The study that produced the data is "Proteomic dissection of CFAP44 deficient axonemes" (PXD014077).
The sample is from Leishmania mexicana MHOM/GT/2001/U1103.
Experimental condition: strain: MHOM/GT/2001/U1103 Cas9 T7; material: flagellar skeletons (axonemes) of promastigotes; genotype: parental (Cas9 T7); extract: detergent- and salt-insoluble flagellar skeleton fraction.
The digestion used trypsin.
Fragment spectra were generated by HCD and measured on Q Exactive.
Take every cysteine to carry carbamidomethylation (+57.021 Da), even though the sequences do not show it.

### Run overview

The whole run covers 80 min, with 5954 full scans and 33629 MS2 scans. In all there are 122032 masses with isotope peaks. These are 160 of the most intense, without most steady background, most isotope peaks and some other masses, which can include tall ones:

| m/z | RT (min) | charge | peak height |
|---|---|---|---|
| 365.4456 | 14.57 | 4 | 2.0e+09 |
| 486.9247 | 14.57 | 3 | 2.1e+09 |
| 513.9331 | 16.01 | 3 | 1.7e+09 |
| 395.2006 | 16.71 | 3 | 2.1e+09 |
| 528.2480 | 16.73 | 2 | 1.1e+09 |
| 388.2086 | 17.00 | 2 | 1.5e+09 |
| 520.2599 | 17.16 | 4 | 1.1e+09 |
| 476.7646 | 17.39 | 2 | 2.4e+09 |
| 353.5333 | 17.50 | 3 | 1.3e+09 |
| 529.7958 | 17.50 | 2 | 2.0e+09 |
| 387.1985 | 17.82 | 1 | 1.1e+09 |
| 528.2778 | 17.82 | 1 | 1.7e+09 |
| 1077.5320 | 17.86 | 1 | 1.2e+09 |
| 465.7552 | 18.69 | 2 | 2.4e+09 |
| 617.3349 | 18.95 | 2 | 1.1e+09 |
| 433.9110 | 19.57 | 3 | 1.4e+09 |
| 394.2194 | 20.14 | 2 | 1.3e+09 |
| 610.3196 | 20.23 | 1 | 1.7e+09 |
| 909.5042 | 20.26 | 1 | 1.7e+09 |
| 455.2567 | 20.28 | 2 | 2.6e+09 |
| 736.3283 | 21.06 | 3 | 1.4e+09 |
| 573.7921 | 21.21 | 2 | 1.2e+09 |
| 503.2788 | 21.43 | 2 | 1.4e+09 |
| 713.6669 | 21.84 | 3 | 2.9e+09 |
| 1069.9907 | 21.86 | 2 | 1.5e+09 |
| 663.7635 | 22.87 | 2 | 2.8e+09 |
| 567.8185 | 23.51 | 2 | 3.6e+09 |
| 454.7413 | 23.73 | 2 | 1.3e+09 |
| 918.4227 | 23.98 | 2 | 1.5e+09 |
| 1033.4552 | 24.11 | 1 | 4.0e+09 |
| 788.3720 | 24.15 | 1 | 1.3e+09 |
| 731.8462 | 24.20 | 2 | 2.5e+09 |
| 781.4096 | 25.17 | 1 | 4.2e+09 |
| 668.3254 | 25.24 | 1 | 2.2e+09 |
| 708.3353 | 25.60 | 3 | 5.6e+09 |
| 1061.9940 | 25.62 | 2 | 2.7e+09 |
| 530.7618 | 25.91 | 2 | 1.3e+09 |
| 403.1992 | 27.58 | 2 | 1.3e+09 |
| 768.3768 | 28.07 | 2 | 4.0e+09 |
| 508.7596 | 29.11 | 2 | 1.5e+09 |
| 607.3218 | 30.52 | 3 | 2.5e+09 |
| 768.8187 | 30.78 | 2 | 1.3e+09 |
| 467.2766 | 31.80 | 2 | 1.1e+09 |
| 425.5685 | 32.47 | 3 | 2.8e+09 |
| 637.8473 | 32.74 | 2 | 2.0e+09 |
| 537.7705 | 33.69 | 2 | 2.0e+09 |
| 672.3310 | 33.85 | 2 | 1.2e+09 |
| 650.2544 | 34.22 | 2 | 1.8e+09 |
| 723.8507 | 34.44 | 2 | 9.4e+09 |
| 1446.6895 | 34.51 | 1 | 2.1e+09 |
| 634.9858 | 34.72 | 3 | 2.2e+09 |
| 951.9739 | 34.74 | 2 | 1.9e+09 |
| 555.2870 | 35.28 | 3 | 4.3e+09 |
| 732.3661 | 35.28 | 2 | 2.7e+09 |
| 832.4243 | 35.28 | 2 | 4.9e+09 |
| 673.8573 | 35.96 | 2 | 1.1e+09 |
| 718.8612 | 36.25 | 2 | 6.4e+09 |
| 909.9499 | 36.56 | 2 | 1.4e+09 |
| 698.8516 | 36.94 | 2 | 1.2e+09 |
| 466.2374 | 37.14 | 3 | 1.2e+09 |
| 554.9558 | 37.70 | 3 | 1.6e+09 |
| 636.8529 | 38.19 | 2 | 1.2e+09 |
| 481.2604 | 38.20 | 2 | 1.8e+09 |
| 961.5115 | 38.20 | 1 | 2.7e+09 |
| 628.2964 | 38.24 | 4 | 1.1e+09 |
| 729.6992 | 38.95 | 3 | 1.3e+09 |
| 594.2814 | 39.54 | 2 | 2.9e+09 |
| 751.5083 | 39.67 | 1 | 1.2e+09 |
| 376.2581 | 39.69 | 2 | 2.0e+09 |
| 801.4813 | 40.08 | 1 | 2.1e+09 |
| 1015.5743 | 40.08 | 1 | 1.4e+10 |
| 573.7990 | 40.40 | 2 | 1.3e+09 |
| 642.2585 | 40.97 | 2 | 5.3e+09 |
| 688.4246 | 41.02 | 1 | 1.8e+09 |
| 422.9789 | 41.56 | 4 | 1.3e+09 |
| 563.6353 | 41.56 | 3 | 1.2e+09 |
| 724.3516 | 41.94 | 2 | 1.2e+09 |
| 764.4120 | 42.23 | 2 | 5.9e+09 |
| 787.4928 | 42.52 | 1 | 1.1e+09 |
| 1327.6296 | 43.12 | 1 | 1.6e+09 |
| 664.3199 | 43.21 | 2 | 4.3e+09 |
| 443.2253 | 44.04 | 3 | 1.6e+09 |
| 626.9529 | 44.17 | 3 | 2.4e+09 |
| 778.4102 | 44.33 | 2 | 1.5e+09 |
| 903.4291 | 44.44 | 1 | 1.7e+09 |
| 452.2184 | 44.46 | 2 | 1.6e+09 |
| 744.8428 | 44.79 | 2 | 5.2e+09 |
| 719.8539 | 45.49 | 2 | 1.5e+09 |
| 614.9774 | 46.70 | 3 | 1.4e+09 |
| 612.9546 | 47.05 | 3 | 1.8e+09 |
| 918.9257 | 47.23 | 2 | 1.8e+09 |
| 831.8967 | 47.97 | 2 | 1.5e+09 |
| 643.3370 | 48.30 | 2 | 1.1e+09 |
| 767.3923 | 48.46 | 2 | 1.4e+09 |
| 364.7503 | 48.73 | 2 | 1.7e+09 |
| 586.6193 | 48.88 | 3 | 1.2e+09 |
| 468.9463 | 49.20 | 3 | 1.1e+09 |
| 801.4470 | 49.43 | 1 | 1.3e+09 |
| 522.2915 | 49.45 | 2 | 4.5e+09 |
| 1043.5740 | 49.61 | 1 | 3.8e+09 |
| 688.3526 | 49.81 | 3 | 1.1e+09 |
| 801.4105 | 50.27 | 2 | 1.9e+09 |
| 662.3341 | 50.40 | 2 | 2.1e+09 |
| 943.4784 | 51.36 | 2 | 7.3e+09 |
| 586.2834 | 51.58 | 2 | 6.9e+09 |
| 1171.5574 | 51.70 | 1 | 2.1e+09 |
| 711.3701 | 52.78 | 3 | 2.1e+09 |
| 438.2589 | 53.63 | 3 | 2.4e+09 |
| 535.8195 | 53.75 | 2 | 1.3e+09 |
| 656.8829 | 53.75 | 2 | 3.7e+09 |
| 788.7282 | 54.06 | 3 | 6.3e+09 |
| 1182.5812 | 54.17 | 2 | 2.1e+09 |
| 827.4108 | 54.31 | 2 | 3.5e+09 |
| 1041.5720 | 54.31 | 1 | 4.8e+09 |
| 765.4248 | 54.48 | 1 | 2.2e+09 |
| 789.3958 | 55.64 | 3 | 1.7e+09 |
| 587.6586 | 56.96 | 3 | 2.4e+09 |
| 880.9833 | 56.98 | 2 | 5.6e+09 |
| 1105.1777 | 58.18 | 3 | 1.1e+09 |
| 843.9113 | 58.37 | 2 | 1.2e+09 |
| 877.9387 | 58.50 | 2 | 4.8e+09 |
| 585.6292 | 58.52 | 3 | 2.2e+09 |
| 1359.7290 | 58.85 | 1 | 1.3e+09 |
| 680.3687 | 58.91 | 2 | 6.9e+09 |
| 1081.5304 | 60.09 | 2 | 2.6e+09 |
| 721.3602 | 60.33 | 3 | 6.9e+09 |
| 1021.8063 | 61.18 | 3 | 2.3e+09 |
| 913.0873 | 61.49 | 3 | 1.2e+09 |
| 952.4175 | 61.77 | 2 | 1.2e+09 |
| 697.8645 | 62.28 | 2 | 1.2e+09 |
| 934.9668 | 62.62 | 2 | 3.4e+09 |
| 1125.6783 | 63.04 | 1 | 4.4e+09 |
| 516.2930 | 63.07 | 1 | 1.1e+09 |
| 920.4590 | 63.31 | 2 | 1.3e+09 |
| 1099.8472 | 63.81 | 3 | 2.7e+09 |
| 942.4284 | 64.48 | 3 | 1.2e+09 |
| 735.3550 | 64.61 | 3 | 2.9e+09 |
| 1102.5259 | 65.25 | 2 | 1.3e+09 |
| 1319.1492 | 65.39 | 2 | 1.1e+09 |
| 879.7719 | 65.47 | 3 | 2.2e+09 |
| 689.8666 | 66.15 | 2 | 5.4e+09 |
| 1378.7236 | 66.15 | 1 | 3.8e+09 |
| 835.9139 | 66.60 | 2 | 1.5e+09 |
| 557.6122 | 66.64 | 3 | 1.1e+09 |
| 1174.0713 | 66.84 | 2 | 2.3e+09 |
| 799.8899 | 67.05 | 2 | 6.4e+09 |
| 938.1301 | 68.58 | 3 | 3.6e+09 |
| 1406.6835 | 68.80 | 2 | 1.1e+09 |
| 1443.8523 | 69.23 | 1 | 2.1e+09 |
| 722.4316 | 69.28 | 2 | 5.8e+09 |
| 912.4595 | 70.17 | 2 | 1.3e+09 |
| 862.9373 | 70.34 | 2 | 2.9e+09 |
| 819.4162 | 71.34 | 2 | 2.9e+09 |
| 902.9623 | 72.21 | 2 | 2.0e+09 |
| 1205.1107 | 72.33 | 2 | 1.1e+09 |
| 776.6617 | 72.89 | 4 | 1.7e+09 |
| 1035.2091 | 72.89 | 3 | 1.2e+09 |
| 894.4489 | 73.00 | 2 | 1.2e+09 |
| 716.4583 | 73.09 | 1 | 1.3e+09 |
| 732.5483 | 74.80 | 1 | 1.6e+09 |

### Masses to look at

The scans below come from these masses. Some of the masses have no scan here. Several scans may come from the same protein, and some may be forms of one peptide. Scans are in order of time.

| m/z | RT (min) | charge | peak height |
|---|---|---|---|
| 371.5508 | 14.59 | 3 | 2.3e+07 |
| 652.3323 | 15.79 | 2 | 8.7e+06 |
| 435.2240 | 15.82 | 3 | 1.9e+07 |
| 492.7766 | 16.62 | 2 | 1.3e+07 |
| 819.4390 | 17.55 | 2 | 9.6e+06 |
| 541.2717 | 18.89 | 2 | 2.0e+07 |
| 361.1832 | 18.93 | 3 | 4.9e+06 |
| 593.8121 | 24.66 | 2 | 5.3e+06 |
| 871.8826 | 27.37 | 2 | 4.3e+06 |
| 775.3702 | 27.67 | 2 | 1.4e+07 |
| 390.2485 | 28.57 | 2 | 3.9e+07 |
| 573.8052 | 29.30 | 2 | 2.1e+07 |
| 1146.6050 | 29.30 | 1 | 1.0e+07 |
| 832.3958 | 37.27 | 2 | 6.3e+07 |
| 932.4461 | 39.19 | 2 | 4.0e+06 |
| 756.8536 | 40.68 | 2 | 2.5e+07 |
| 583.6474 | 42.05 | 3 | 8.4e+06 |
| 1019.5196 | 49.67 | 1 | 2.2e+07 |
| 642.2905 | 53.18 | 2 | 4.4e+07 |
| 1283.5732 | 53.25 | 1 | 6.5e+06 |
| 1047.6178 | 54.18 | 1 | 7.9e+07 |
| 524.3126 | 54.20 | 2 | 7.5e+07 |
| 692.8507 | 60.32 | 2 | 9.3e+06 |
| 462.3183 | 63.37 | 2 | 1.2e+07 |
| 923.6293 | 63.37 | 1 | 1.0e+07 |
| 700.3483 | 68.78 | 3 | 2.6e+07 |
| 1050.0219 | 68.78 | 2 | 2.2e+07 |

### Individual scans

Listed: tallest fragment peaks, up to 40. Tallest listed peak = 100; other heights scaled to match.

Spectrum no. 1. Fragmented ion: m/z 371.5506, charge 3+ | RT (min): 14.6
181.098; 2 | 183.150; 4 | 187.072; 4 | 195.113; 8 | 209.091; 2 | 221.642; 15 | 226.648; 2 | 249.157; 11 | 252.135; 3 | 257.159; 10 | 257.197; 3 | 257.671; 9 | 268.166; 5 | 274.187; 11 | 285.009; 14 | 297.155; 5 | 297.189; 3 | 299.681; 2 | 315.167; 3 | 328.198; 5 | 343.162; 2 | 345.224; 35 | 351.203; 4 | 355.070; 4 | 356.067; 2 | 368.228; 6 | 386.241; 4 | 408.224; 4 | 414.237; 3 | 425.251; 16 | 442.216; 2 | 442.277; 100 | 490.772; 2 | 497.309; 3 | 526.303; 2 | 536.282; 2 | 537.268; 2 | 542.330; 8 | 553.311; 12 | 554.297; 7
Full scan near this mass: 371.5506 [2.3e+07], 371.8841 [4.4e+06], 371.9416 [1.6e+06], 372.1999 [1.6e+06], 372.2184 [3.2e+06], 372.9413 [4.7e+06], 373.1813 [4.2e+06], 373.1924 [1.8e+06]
Best candidate: KKGEVEPAVR (0.90)
Interpreted peaks:
442.277 → y4
345.224 → y3
425.251 → b4-H2O
221.642 → y4(2+)
553.311 → y5-H2O
274.187 → y2
257.159 → y2-NH3
542.330 → b5
554.297 → y5-NH3
297.155 → int. KGE-H2O
328.198 → y3-NH3
268.166 → int. PAV
187.072 → int. GE
414.237 → int. KGEV
315.167 → int. KGE
257.197 → b2
297.189 → b3-NH3

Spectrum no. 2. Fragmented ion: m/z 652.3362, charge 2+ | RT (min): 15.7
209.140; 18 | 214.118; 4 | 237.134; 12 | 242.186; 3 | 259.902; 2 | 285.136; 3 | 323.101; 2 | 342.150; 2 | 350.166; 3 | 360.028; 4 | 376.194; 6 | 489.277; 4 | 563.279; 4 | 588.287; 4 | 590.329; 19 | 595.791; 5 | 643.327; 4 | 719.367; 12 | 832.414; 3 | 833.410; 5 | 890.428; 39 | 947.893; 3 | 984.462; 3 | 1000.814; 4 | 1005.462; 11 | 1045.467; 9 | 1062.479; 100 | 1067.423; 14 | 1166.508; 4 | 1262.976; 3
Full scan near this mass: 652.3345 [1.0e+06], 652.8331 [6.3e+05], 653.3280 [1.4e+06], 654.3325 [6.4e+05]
Best candidate: IKGDGNETLSNR (0.99)
Interpreted peaks:
1062.479 → y10
890.428 → y8
590.329 → y5
719.367 → y6
1005.462 → y9
376.194 → y3
595.791 → y11(2+)
833.410 → y7
489.277 → y4
643.327 → parent-H2O(2+)
242.186 → b2

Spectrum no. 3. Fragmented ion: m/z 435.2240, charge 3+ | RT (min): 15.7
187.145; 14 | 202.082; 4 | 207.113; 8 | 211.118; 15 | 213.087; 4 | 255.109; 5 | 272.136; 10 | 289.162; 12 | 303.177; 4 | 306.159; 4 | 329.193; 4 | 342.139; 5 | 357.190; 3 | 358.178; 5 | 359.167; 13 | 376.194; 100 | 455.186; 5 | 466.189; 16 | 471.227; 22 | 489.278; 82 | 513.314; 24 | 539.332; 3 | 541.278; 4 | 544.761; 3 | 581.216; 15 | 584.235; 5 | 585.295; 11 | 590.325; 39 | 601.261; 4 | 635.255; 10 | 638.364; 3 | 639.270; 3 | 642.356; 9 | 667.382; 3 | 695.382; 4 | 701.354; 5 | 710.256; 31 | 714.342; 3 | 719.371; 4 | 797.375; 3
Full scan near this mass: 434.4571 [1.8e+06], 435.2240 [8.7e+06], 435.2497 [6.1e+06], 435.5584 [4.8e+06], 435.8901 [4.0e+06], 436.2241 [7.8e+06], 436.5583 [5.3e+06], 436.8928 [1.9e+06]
The same neutral mass as scan 2, in a different charge state and at about the same time. Recurring here: scan 2's y3, y4, y5 and y6.
Best candidate: IKGDGNETLSNR (0.90)
Interpreted peaks:
376.194 → y3
489.278 → y4
590.325 → y5
359.167 → y3-NH3
289.162 → y2
585.295 → b6
272.136 → y2-NH3
701.354 → y6-H2O
202.082 → int. SN
719.371 → y6
797.375 → b8-H2O
714.342 → b7

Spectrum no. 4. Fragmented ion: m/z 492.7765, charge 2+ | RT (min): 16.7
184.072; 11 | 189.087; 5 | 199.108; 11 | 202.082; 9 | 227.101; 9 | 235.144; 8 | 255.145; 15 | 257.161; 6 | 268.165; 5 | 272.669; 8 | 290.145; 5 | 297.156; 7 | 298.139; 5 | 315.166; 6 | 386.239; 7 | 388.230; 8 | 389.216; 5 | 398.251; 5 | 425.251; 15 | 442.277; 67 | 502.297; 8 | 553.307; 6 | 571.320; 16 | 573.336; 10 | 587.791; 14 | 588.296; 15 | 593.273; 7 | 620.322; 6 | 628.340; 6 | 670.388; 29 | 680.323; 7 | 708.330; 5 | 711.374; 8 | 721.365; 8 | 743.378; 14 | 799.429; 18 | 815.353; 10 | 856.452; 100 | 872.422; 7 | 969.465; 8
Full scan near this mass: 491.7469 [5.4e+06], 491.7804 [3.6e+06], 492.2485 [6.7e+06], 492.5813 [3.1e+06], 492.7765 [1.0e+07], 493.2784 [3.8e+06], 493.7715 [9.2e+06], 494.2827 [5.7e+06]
Best candidate: KGEVEPAVR (0.99)
Interpreted peaks:
856.452 → y8
442.277 → y4
670.388 → y6
799.429 → y7
571.320 → y5
425.251 → y4-NH3
199.108 → b4-NH3(2+)
227.101 → int. EP
711.374 → b7
297.156 → b3-H2O
553.307 → y5-H2O
315.166 → b3
257.161 → y2-NH3
268.165 → int. PAV
298.139 → b3-NH3

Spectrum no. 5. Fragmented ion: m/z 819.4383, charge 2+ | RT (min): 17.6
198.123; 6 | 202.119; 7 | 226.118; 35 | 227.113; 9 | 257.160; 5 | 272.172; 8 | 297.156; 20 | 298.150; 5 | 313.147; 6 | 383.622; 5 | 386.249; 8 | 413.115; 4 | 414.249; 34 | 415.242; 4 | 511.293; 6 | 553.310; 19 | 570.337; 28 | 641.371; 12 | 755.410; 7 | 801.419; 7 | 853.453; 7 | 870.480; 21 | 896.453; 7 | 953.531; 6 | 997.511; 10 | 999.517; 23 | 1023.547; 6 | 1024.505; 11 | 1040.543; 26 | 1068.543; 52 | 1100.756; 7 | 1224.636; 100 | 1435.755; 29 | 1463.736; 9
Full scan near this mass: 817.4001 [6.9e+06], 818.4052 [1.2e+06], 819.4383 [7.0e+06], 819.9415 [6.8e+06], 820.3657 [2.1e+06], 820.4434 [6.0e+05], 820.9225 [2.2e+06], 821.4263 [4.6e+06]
Best candidate: VASRPQEQTAPQAVR (0.99)
Interpreted peaks:
1224.636 → y11
1068.543 → b10
226.118 → int. PQ
414.249 → b4
1435.755 → a14
570.337 → y5
1040.543 → a10
999.517 → y9
870.480 → y8
297.156 → int. APQ
553.310 → y5-NH3
641.371 → y6
997.511 → b9
1463.736 → b14
386.249 → a4
896.453 → b8
853.453 → y8-NH3
198.123 → int. PQ-CO
511.293 → b5
257.160 → y2-NH3

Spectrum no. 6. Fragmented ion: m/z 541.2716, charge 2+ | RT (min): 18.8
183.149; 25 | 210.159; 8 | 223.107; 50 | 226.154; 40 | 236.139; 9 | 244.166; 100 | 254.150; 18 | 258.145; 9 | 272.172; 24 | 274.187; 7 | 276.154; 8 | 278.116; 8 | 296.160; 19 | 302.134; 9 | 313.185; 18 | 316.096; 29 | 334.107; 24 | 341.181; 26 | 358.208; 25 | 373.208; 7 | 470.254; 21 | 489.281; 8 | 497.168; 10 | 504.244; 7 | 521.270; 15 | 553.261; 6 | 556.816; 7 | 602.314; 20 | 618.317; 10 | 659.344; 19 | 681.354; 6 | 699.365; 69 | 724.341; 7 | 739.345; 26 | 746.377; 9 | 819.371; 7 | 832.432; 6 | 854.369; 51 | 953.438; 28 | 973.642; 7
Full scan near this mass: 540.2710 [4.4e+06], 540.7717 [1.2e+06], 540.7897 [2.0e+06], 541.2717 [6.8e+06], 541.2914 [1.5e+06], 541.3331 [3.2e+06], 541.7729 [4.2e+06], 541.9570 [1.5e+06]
Best candidate: KVDSMYNPK (0.99)
Interpreted peaks:
244.166 → y2
854.369 → y7
226.154 → y2-H2O
316.096 → int. DSM-H2O
953.438 → y8
341.181 → y3-NH3
739.345 → y6
358.208 → y3
334.107 → int. DSM
521.270 → y4
497.168 → int. DSMY
302.134 → int. VDS
210.159 → b2-H2O
504.244 → y4-NH3

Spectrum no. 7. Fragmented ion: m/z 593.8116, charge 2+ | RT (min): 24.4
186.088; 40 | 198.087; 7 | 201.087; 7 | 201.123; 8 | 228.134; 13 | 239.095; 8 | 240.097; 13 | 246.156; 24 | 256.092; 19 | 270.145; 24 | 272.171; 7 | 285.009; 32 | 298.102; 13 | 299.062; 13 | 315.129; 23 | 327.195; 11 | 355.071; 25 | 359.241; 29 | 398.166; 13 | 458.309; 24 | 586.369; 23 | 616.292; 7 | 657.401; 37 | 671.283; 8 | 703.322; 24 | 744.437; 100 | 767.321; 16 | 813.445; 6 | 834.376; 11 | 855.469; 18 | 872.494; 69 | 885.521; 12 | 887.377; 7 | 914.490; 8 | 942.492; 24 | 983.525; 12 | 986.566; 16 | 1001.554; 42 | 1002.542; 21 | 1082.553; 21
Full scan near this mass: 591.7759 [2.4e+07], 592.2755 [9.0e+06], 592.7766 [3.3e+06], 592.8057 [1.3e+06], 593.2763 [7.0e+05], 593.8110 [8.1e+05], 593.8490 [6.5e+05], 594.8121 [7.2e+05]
Best candidate: NAEQSAQVLAR (0.99)
Interpreted peaks:
744.437 → y7
872.494 → y8
1001.554 → y9
186.088 → b2
657.401 → y6
359.241 → y3
458.309 → y4
246.156 → y2
586.369 → y5
315.129 → b3
855.469 → y8-NH3
298.102 → b3-NH3
228.134 → int. QV
983.525 → y9-H2O
201.087 → int. AE

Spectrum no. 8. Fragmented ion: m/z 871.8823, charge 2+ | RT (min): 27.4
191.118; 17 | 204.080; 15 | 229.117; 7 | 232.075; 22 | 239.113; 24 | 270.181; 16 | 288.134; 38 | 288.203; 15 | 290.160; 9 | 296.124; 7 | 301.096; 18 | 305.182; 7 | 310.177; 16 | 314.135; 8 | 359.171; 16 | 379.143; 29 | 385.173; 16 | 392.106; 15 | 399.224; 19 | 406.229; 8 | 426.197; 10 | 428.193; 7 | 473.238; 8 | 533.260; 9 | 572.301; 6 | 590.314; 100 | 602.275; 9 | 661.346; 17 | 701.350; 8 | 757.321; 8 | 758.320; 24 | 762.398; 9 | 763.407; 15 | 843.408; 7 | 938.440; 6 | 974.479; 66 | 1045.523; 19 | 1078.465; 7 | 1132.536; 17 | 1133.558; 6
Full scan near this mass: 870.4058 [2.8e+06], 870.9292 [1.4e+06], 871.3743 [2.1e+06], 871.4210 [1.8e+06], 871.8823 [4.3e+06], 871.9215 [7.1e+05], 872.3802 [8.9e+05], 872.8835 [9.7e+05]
Best candidate: AFCACSAPDTAPSTSAK isolated at M+1 (0.99)
Interpreted peaks:
590.314 → y6
974.479 → y10
379.143 → b3
232.075 → int. CA
1045.523 → y11
191.118 → a2
661.346 → y7
1132.536 → y12
385.173 → int. APDT
204.080 → int. CA-CO
763.407 → y8 isotope
392.106 → int. CAC
762.398 → y8
406.229 → y4
314.135 → int. PDT
296.124 → int. PDT-H2O
305.182 → y3
572.301 → y6-H2O

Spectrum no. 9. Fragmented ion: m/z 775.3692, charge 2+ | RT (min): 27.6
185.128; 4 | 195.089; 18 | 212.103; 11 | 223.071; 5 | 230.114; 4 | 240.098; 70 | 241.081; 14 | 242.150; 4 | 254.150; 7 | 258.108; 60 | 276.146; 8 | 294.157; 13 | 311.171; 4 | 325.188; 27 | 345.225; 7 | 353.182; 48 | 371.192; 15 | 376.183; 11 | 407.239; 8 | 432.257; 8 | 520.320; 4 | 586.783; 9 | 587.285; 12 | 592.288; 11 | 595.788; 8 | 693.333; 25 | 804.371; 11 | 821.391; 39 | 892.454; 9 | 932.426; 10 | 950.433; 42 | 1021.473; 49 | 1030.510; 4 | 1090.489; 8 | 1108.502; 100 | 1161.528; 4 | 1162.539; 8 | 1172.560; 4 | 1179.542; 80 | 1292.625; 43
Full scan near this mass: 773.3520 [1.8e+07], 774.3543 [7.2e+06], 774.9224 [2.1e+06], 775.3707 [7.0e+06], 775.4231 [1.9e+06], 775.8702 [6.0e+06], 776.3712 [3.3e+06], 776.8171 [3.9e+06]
Best candidate: EQLASAEQTCSGLR (0.99)
Interpreted peaks:
1108.502 → y10
1179.542 → y11
240.098 → b2-H2O
258.108 → b2
1021.473 → y9
353.182 → b3-H2O
1292.625 → y12
950.433 → y8
821.391 → y7
693.333 → y6
371.192 → b3
241.081 → b2-NH3
804.371 → y7-NH3
592.288 → y5
932.426 → y8-H2O
432.257 → y4
1090.489 → y10-H2O
345.225 → y3
1161.528 → y11-H2O
185.128 → int. LA
230.114 → a2
242.150 → int. QL

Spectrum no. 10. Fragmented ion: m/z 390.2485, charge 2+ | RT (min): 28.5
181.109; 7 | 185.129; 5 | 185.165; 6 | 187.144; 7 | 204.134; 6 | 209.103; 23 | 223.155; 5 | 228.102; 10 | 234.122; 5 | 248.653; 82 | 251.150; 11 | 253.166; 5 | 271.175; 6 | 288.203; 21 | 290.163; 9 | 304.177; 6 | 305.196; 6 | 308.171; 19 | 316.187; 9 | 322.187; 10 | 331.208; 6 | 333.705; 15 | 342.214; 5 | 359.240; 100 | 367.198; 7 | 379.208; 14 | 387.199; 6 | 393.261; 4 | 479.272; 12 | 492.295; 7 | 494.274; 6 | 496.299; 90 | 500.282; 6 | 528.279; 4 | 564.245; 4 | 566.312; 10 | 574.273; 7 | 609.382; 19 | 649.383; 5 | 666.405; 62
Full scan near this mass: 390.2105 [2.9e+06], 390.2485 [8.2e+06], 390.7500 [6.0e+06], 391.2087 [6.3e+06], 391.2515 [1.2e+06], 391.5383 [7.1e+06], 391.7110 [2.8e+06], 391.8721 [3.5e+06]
Best candidate: LGLHALR (0.99)
Interpreted peaks:
359.240 → y3
496.299 → y4
248.653 → y4(2+)
666.405 → y6
209.103 → int. HA
288.203 → y2
308.171 → int. GLH
609.382 → y5
333.705 → y6(2+)
379.208 → int. GLHA
479.272 → y4-NH3
251.150 → int. LH
322.187 → int. LHA
492.295 → b5
181.109 → int. HA-CO
305.196 → y5(2+)
271.175 → y2-NH3
649.383 → y6-NH3
185.129 → int. AL
342.214 → y3-NH3
223.155 → int. LH-CO

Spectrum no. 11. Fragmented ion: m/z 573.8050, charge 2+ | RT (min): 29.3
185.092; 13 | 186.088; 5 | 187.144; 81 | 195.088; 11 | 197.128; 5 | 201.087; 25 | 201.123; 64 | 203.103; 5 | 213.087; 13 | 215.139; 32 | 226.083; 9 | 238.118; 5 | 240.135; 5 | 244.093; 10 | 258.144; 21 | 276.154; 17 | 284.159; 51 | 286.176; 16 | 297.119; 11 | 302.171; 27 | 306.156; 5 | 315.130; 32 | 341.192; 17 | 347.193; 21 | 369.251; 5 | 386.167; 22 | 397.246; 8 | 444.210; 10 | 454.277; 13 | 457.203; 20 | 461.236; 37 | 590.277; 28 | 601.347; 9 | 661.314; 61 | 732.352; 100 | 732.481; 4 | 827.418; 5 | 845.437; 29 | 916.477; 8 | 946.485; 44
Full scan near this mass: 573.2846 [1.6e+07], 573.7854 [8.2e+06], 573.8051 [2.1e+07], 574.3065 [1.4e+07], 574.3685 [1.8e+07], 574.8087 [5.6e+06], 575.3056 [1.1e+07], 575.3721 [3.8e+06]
Best candidate: SITLAAENAEK (0.99)
Interpreted peaks:
732.352 → y7
187.144 → int. IT-CO
201.123 → b2
661.314 → y6
284.159 → b3-H2O
946.485 → y9
461.236 → y4
315.130 → int. AEN
215.139 → int. IT
845.437 → y8
590.277 → y5
302.171 → b3
201.087 → int. AE
386.167 → int. AAEN
347.193 → y3
258.144 → y2-H2O
276.154 → y2
286.176 → int. TLA
297.119 → int. AEN-H2O
244.093 → int. EN
444.210 → y4-NH3
226.083 → int. EN-H2O
397.246 → b4-H2O
197.128 → int. IT-H2O
186.088 → int. NA
827.418 → y8-H2O

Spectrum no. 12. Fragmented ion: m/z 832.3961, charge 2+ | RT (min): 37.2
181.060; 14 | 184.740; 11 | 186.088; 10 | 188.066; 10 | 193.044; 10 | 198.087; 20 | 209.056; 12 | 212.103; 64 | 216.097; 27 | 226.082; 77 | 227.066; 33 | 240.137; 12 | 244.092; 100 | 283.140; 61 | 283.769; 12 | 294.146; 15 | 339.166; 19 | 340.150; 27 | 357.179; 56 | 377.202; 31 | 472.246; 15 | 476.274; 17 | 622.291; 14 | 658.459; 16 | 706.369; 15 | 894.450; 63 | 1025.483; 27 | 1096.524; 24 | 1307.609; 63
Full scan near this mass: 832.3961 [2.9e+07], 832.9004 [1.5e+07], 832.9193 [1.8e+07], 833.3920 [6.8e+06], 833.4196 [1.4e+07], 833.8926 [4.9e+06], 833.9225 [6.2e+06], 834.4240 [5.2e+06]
Best candidate: QDLPNAMSTTEVTEK (0.99)
Interpreted peaks:
244.092 → b2
226.082 → b2-H2O
212.103 → int. PN
1307.609 → y12
894.450 → y8
283.140 → int. PNA
357.179 → b3
227.066 → b2-NH3
377.202 → y3
216.097 → a2
340.150 → b3-NH3
1025.483 → y9
1096.524 → y10
339.166 → b3-H2O
476.274 → y4
706.369 → y6
622.291 → b6-NH3
186.088 → int. NA

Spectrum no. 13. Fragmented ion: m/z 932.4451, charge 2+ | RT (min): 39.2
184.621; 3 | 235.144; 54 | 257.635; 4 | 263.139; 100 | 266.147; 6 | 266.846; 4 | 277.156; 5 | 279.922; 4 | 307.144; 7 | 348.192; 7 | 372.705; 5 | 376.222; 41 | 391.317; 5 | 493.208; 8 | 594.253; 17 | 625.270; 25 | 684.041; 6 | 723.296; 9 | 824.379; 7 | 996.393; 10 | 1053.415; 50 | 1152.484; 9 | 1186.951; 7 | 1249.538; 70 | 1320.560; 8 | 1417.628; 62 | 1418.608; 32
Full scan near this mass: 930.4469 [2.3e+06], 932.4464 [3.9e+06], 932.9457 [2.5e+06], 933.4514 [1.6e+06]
Best candidate: VYLAPAPVGGSEETGECK (0.99)
Interpreted peaks:
263.139 → b2
1249.538 → y12
1417.628 → y14
235.144 → a2
1053.415 → y10
376.222 → b3
625.270 → y12(2+)
594.253 → y5
996.393 → y9
1152.484 → y11
723.296 → y6
493.208 → y4
1320.560 → y13
348.192 → int. YLA
307.144 → y2
277.156 → int. YL

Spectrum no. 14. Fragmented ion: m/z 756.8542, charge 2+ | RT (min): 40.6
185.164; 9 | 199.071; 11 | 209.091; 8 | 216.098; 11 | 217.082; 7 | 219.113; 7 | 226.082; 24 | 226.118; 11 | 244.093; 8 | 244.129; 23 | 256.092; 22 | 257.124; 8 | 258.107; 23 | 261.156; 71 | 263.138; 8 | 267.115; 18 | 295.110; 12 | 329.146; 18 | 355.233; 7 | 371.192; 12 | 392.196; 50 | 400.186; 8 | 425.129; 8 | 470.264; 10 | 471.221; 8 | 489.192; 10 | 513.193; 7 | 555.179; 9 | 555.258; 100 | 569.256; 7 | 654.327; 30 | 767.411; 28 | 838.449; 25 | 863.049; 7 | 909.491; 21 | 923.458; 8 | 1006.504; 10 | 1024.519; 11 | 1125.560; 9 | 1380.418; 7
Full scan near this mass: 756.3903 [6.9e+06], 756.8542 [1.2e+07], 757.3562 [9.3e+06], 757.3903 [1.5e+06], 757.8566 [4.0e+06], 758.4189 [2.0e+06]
Best candidate: GSENTDAALVYMNK (0.99)
Interpreted peaks:
555.258 → y4
261.156 → y2
392.196 → y3
654.327 → y5
767.411 → y6
838.449 → y7
226.082 → int. EN-H2O
258.107 → int. DAA
244.129 → y2-NH3
256.092 → b3-H2O
909.491 → y8
267.115 → int. YM-CO
295.110 → int. YM
371.192 → int. DAAL
216.098 → int. NT
1024.519 → y9
199.071 → int. SE-H2O
1006.504 → y9-H2O
489.192 → b5
1125.560 → y10
263.138 → int. VY
244.093 → int. EN
217.082 → int. SE
355.233 → int. AALV

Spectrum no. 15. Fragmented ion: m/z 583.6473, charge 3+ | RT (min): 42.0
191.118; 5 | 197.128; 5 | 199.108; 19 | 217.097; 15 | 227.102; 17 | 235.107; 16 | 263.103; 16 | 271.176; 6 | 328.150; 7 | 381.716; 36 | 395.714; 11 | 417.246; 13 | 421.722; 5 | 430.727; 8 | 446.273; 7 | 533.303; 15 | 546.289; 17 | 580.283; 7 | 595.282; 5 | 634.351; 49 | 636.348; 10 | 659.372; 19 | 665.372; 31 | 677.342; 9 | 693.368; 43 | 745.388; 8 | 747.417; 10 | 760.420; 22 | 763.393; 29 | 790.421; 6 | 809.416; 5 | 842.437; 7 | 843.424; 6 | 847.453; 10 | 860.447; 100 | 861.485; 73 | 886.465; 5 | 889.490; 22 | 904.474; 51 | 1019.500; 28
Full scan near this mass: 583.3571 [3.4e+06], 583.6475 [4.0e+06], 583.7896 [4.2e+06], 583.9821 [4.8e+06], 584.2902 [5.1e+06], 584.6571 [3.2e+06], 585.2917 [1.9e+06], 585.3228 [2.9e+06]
Best candidate: GPPRDGLPVPETSALSR (0.99)
Interpreted peaks:
860.447 → y8
634.351 → y6
693.368 → b7
665.372 → a7
763.393 → y7
889.490 → b9
199.108 → int. PE-CO
227.102 → int. PE
533.303 → y5
395.714 → b8(2+)
636.348 → int. PPRDGL
745.388 → y7-H2O
430.727 → y8(2+)
842.437 → y8-H2O
580.283 → b6
446.273 → y4
328.150 → int. PET
790.421 → b8
843.424 → y8-NH3
421.722 → y8-H2O(2+)
197.128 → int. PV

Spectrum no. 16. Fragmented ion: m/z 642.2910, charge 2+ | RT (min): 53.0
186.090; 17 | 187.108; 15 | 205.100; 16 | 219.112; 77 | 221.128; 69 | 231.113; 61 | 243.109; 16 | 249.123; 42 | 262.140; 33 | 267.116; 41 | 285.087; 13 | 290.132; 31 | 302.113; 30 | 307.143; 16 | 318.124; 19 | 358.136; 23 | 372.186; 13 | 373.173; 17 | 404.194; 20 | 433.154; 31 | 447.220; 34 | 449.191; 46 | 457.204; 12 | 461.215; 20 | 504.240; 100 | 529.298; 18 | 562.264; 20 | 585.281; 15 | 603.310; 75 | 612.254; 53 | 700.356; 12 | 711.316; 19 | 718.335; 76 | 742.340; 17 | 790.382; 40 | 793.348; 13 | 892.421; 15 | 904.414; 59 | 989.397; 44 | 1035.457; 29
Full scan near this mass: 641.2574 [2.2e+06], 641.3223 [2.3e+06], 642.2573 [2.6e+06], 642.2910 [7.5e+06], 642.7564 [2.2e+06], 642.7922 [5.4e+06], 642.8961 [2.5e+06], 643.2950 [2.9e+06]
Best candidate: FTMWDVGGQDK (0.99)
Interpreted peaks:
504.240 → y5
718.335 → y7
603.310 → y6
221.128 → a2
231.113 → b2-H2O
904.414 → y8
249.123 → b2
447.220 → y4
262.140 → y2
433.154 → int. MWD
290.132 → int. MW-CO
302.113 → int. WD
1035.457 → y9
358.136 → int. GGQD
318.124 → int. MW
373.173 → y3-NH3
243.109 → int. GGQ
372.186 → y3-H2O

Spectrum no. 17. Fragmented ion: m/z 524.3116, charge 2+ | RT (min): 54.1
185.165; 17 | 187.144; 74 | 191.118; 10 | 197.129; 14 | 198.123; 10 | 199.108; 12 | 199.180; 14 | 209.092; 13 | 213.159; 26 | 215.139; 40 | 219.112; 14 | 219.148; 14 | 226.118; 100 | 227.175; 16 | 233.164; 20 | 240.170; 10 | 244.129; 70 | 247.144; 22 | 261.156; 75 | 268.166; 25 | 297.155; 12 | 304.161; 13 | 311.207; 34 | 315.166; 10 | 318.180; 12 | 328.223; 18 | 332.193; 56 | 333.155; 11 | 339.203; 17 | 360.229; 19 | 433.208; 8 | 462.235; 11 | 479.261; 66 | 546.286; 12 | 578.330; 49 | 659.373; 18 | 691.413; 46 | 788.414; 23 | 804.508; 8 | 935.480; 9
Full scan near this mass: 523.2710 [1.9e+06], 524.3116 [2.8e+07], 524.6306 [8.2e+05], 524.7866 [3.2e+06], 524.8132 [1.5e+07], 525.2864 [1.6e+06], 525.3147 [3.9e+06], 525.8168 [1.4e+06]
Best candidate: AATLLVFANK (0.99)
Interpreted peaks:
226.118 → b3-H2O
261.156 → y2
187.144 → int. TL-CO
244.129 → b3
479.261 → y4
332.193 → y3
578.330 → y5
691.413 → y6
215.139 → int. TL
213.159 → int. LV
247.144 → int. VF
360.229 → int. LVF
328.223 → int. TLL
339.203 → b4-H2O
185.165 → int. LV-CO
227.175 → int. LL
219.148 → int. VF-CO
197.129 → int. TL-H2O
219.112 → int. FA
199.180 → int. LL-CO
318.180 → int. VFA
333.155 → int. FAN
462.235 → y4-NH3
191.118 → int. FA-CO
315.166 → y3-NH3

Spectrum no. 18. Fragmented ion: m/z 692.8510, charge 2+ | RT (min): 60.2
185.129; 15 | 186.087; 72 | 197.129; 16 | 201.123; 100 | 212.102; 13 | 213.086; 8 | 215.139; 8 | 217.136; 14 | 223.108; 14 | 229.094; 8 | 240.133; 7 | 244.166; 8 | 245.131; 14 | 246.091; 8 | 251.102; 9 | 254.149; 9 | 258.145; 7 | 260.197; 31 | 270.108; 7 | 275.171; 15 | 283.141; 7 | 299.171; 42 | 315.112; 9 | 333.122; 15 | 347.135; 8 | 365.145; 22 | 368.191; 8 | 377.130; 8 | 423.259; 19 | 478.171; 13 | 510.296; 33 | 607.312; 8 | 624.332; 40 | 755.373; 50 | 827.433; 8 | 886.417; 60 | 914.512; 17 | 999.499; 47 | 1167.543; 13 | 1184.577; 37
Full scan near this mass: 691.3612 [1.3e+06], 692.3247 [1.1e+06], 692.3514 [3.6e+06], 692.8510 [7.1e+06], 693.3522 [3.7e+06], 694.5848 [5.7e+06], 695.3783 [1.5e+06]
Best candidate: SIGQLMMNSYLK (0.99)
Interpreted peaks:
201.123 → b2
186.087 → int. GQ
886.417 → y7
755.373 → y6
999.499 → y8
299.171 → int. IGQ
624.332 → y5
1184.577 → y10
510.296 → y4
260.197 → y2
365.145 → int. NSY
423.259 → y3
333.122 → int. MNS
223.108 → int. SY-CO
245.131 → int. LM
217.136 → int. LM-CO
1167.543 → y10-NH3
251.102 → int. SY
315.112 → int. MNS-H2O
246.091 → int. MN
377.130 → int. MMN
607.312 → y5-NH3
368.191 → b4-H2O
347.135 → int. NSY-H2O
240.133 → b3-H2O
258.145 → b3

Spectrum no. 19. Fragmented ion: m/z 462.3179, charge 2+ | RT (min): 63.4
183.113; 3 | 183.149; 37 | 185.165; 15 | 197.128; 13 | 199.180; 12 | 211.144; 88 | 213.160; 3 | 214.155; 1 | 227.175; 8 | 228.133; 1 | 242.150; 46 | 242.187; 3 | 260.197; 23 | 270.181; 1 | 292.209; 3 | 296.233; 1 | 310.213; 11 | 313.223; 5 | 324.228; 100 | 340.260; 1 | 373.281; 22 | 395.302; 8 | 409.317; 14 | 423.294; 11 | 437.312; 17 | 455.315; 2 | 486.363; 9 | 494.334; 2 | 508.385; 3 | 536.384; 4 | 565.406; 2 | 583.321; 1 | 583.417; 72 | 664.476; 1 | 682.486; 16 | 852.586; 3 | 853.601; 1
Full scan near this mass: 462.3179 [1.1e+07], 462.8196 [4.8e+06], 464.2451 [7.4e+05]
Best candidate: AGLVPLLIK (0.99)
Interpreted peaks:
324.228 → int. PLL
583.417 → y5
242.150 → b3
260.197 → y2
373.281 → y3
437.312 → int. PLLI
682.486 → y6
310.213 → int. LVP
423.294 → int. LVPL
486.363 → y4
242.187 → y2-H2O
292.209 → y5(2+)
852.586 → y8
270.181 → int. GLV
214.155 → a3
340.260 → int. LLI

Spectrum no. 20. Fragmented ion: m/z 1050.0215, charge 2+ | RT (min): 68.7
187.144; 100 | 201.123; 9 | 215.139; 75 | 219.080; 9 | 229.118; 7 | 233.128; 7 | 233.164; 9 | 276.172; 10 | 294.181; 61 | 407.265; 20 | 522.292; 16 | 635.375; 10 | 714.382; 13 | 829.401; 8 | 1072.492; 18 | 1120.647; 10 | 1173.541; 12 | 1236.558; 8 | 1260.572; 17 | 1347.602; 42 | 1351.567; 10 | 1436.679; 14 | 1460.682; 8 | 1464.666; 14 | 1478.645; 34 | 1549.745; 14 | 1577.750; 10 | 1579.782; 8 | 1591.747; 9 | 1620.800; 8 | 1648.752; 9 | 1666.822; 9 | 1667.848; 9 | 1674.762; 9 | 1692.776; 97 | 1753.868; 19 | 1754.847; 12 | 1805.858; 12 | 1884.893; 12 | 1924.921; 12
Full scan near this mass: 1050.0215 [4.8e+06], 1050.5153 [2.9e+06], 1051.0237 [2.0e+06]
Best candidate: TLMSSTNEDRESLLDLFK (0.99)
Interpreted peaks:
187.144 → a2
1692.776 → b15
215.139 → b2
294.181 → y2
407.265 → y3
1753.868 → y15
522.292 → y4
1549.745 → a14
1464.666 → b13
1884.893 → y16
1805.858 → b16
1351.567 → b12
1120.647 → y9
1577.750 → b14
635.375 → y5
276.172 → y2-H2O
219.080 → int. MS
201.123 → int. SL
1674.762 → b15-H2O
1666.822 → y14
1579.782 → y13
229.118 → int. LD

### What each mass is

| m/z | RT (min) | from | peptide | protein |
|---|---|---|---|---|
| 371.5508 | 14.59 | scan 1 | KKGEVEPAVR | Tetratricopeptide repeat domain 39B (E9B1E3) |
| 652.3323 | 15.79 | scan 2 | IKGDGNETLSNR | Tetratricopeptide repeat domain 39B (E9B1E3) |
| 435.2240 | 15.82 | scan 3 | IKGDGNETLSNR | Tetratricopeptide repeat domain 39B (E9B1E3) |
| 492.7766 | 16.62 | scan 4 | KGEVEPAVR | Tetratricopeptide repeat domain 39B (E9B1E3) |
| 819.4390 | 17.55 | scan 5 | VASRPQEQTAPQAVR | Uncharacterized protein (E9AKX7) |
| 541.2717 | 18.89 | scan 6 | KVDSMYNPK | Tetratricopeptide repeat domain 39B (E9B1E3) |
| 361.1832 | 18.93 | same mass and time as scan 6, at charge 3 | KVDSMYNPK | Tetratricopeptide repeat domain 39B (E9B1E3) |
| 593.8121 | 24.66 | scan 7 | NAEQSAQVLAR | Uncharacterized protein (E9AKX7) |
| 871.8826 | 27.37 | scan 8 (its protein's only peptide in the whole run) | AFCACSAPDTAPSTSAK isolated at M+1 | Uncharacterized protein (E9B5U2) (rests on one peptide) |
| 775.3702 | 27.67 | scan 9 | EQLASAEQTCSGLR | Uncharacterized protein (E9AKX7) |
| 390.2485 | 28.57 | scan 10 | LGLHALR | ADP-ribosylation factor (E9B278) |
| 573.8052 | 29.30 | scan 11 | SITLAAENAEK | Tetratricopeptide repeat domain 39B (E9B1E3) |
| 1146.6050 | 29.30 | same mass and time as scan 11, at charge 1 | SITLAAENAEK | Tetratricopeptide repeat domain 39B (E9B1E3) |
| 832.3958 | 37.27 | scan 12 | QDLPNAMSTTEVTEK | ADP-ribosylation factor (E9B278) |
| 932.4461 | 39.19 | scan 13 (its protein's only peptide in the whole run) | VYLAPAPVGGSEETGECK | Uncharacterized protein (E9B5U2) (rests on one peptide) |
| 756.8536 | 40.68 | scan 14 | GSENTDAALVYMNK | Tetratricopeptide repeat domain 39B (E9B1E3) |
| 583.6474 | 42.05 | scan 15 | GPPRDGLPVPETSALSR | Uncharacterized protein (E9AKX7) |
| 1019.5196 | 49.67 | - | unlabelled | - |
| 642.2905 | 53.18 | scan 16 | FTMWDVGGQDK | ADP-ribosylation factor (E9B278) |
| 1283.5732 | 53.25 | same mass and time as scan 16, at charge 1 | FTMWDVGGQDK | ADP-ribosylation factor (E9B278) |
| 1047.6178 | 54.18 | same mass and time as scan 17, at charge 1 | AATLLVFANK | ADP-ribosylation factor (E9B278) |
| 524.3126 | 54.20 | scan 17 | AATLLVFANK | ADP-ribosylation factor (E9B278) |
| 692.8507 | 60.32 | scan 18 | SIGQLMMNSYLK | Tetratricopeptide repeat domain 39B (E9B1E3) |
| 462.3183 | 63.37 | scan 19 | AGLVPLLIK | Tetratricopeptide repeat domain 39B (E9B1E3) |
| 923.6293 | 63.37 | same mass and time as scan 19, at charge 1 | AGLVPLLIK | Tetratricopeptide repeat domain 39B (E9B1E3) |
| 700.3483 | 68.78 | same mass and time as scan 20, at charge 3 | TLMSSTNEDRESLLDLFK | Tetratricopeptide repeat domain 39B (E9B1E3) |
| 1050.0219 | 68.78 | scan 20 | TLMSSTNEDRESLLDLFK | Tetratricopeptide repeat domain 39B (E9B1E3) |

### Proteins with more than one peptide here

- Scans 1, 2, 3, 4, 6, 11, 14, 18, 19 and 20: 9 peptides of Tetratricopeptide repeat domain 39B (LMXM_29_3690, E9B1E3). These scans cover residues 70-87, 166-177, 316-345, 408-416, 494-507 and 552-563 of its 581 residues.
- Scans 5, 7, 9 and 15: 4 peptides of Uncharacterized protein (LMXM_06_0990, E9AKX7). These scans cover residues 376-390, 712-722, 796-812 and 931-944 of its 1215 residues.
- Scans 8 and 13: 2 peptides of Uncharacterized protein (LMXM_34_0610, E9B5U2). These scans cover residues 1896-1913 and 2151-2167 of its 2505 residues.
- Scans 10, 12, 16 and 17: 4 peptides of ADP-ribosylation factor (LMXM_30_2790, E9B278). These scans cover residues 59-69 and 114-145 of its 178 residues.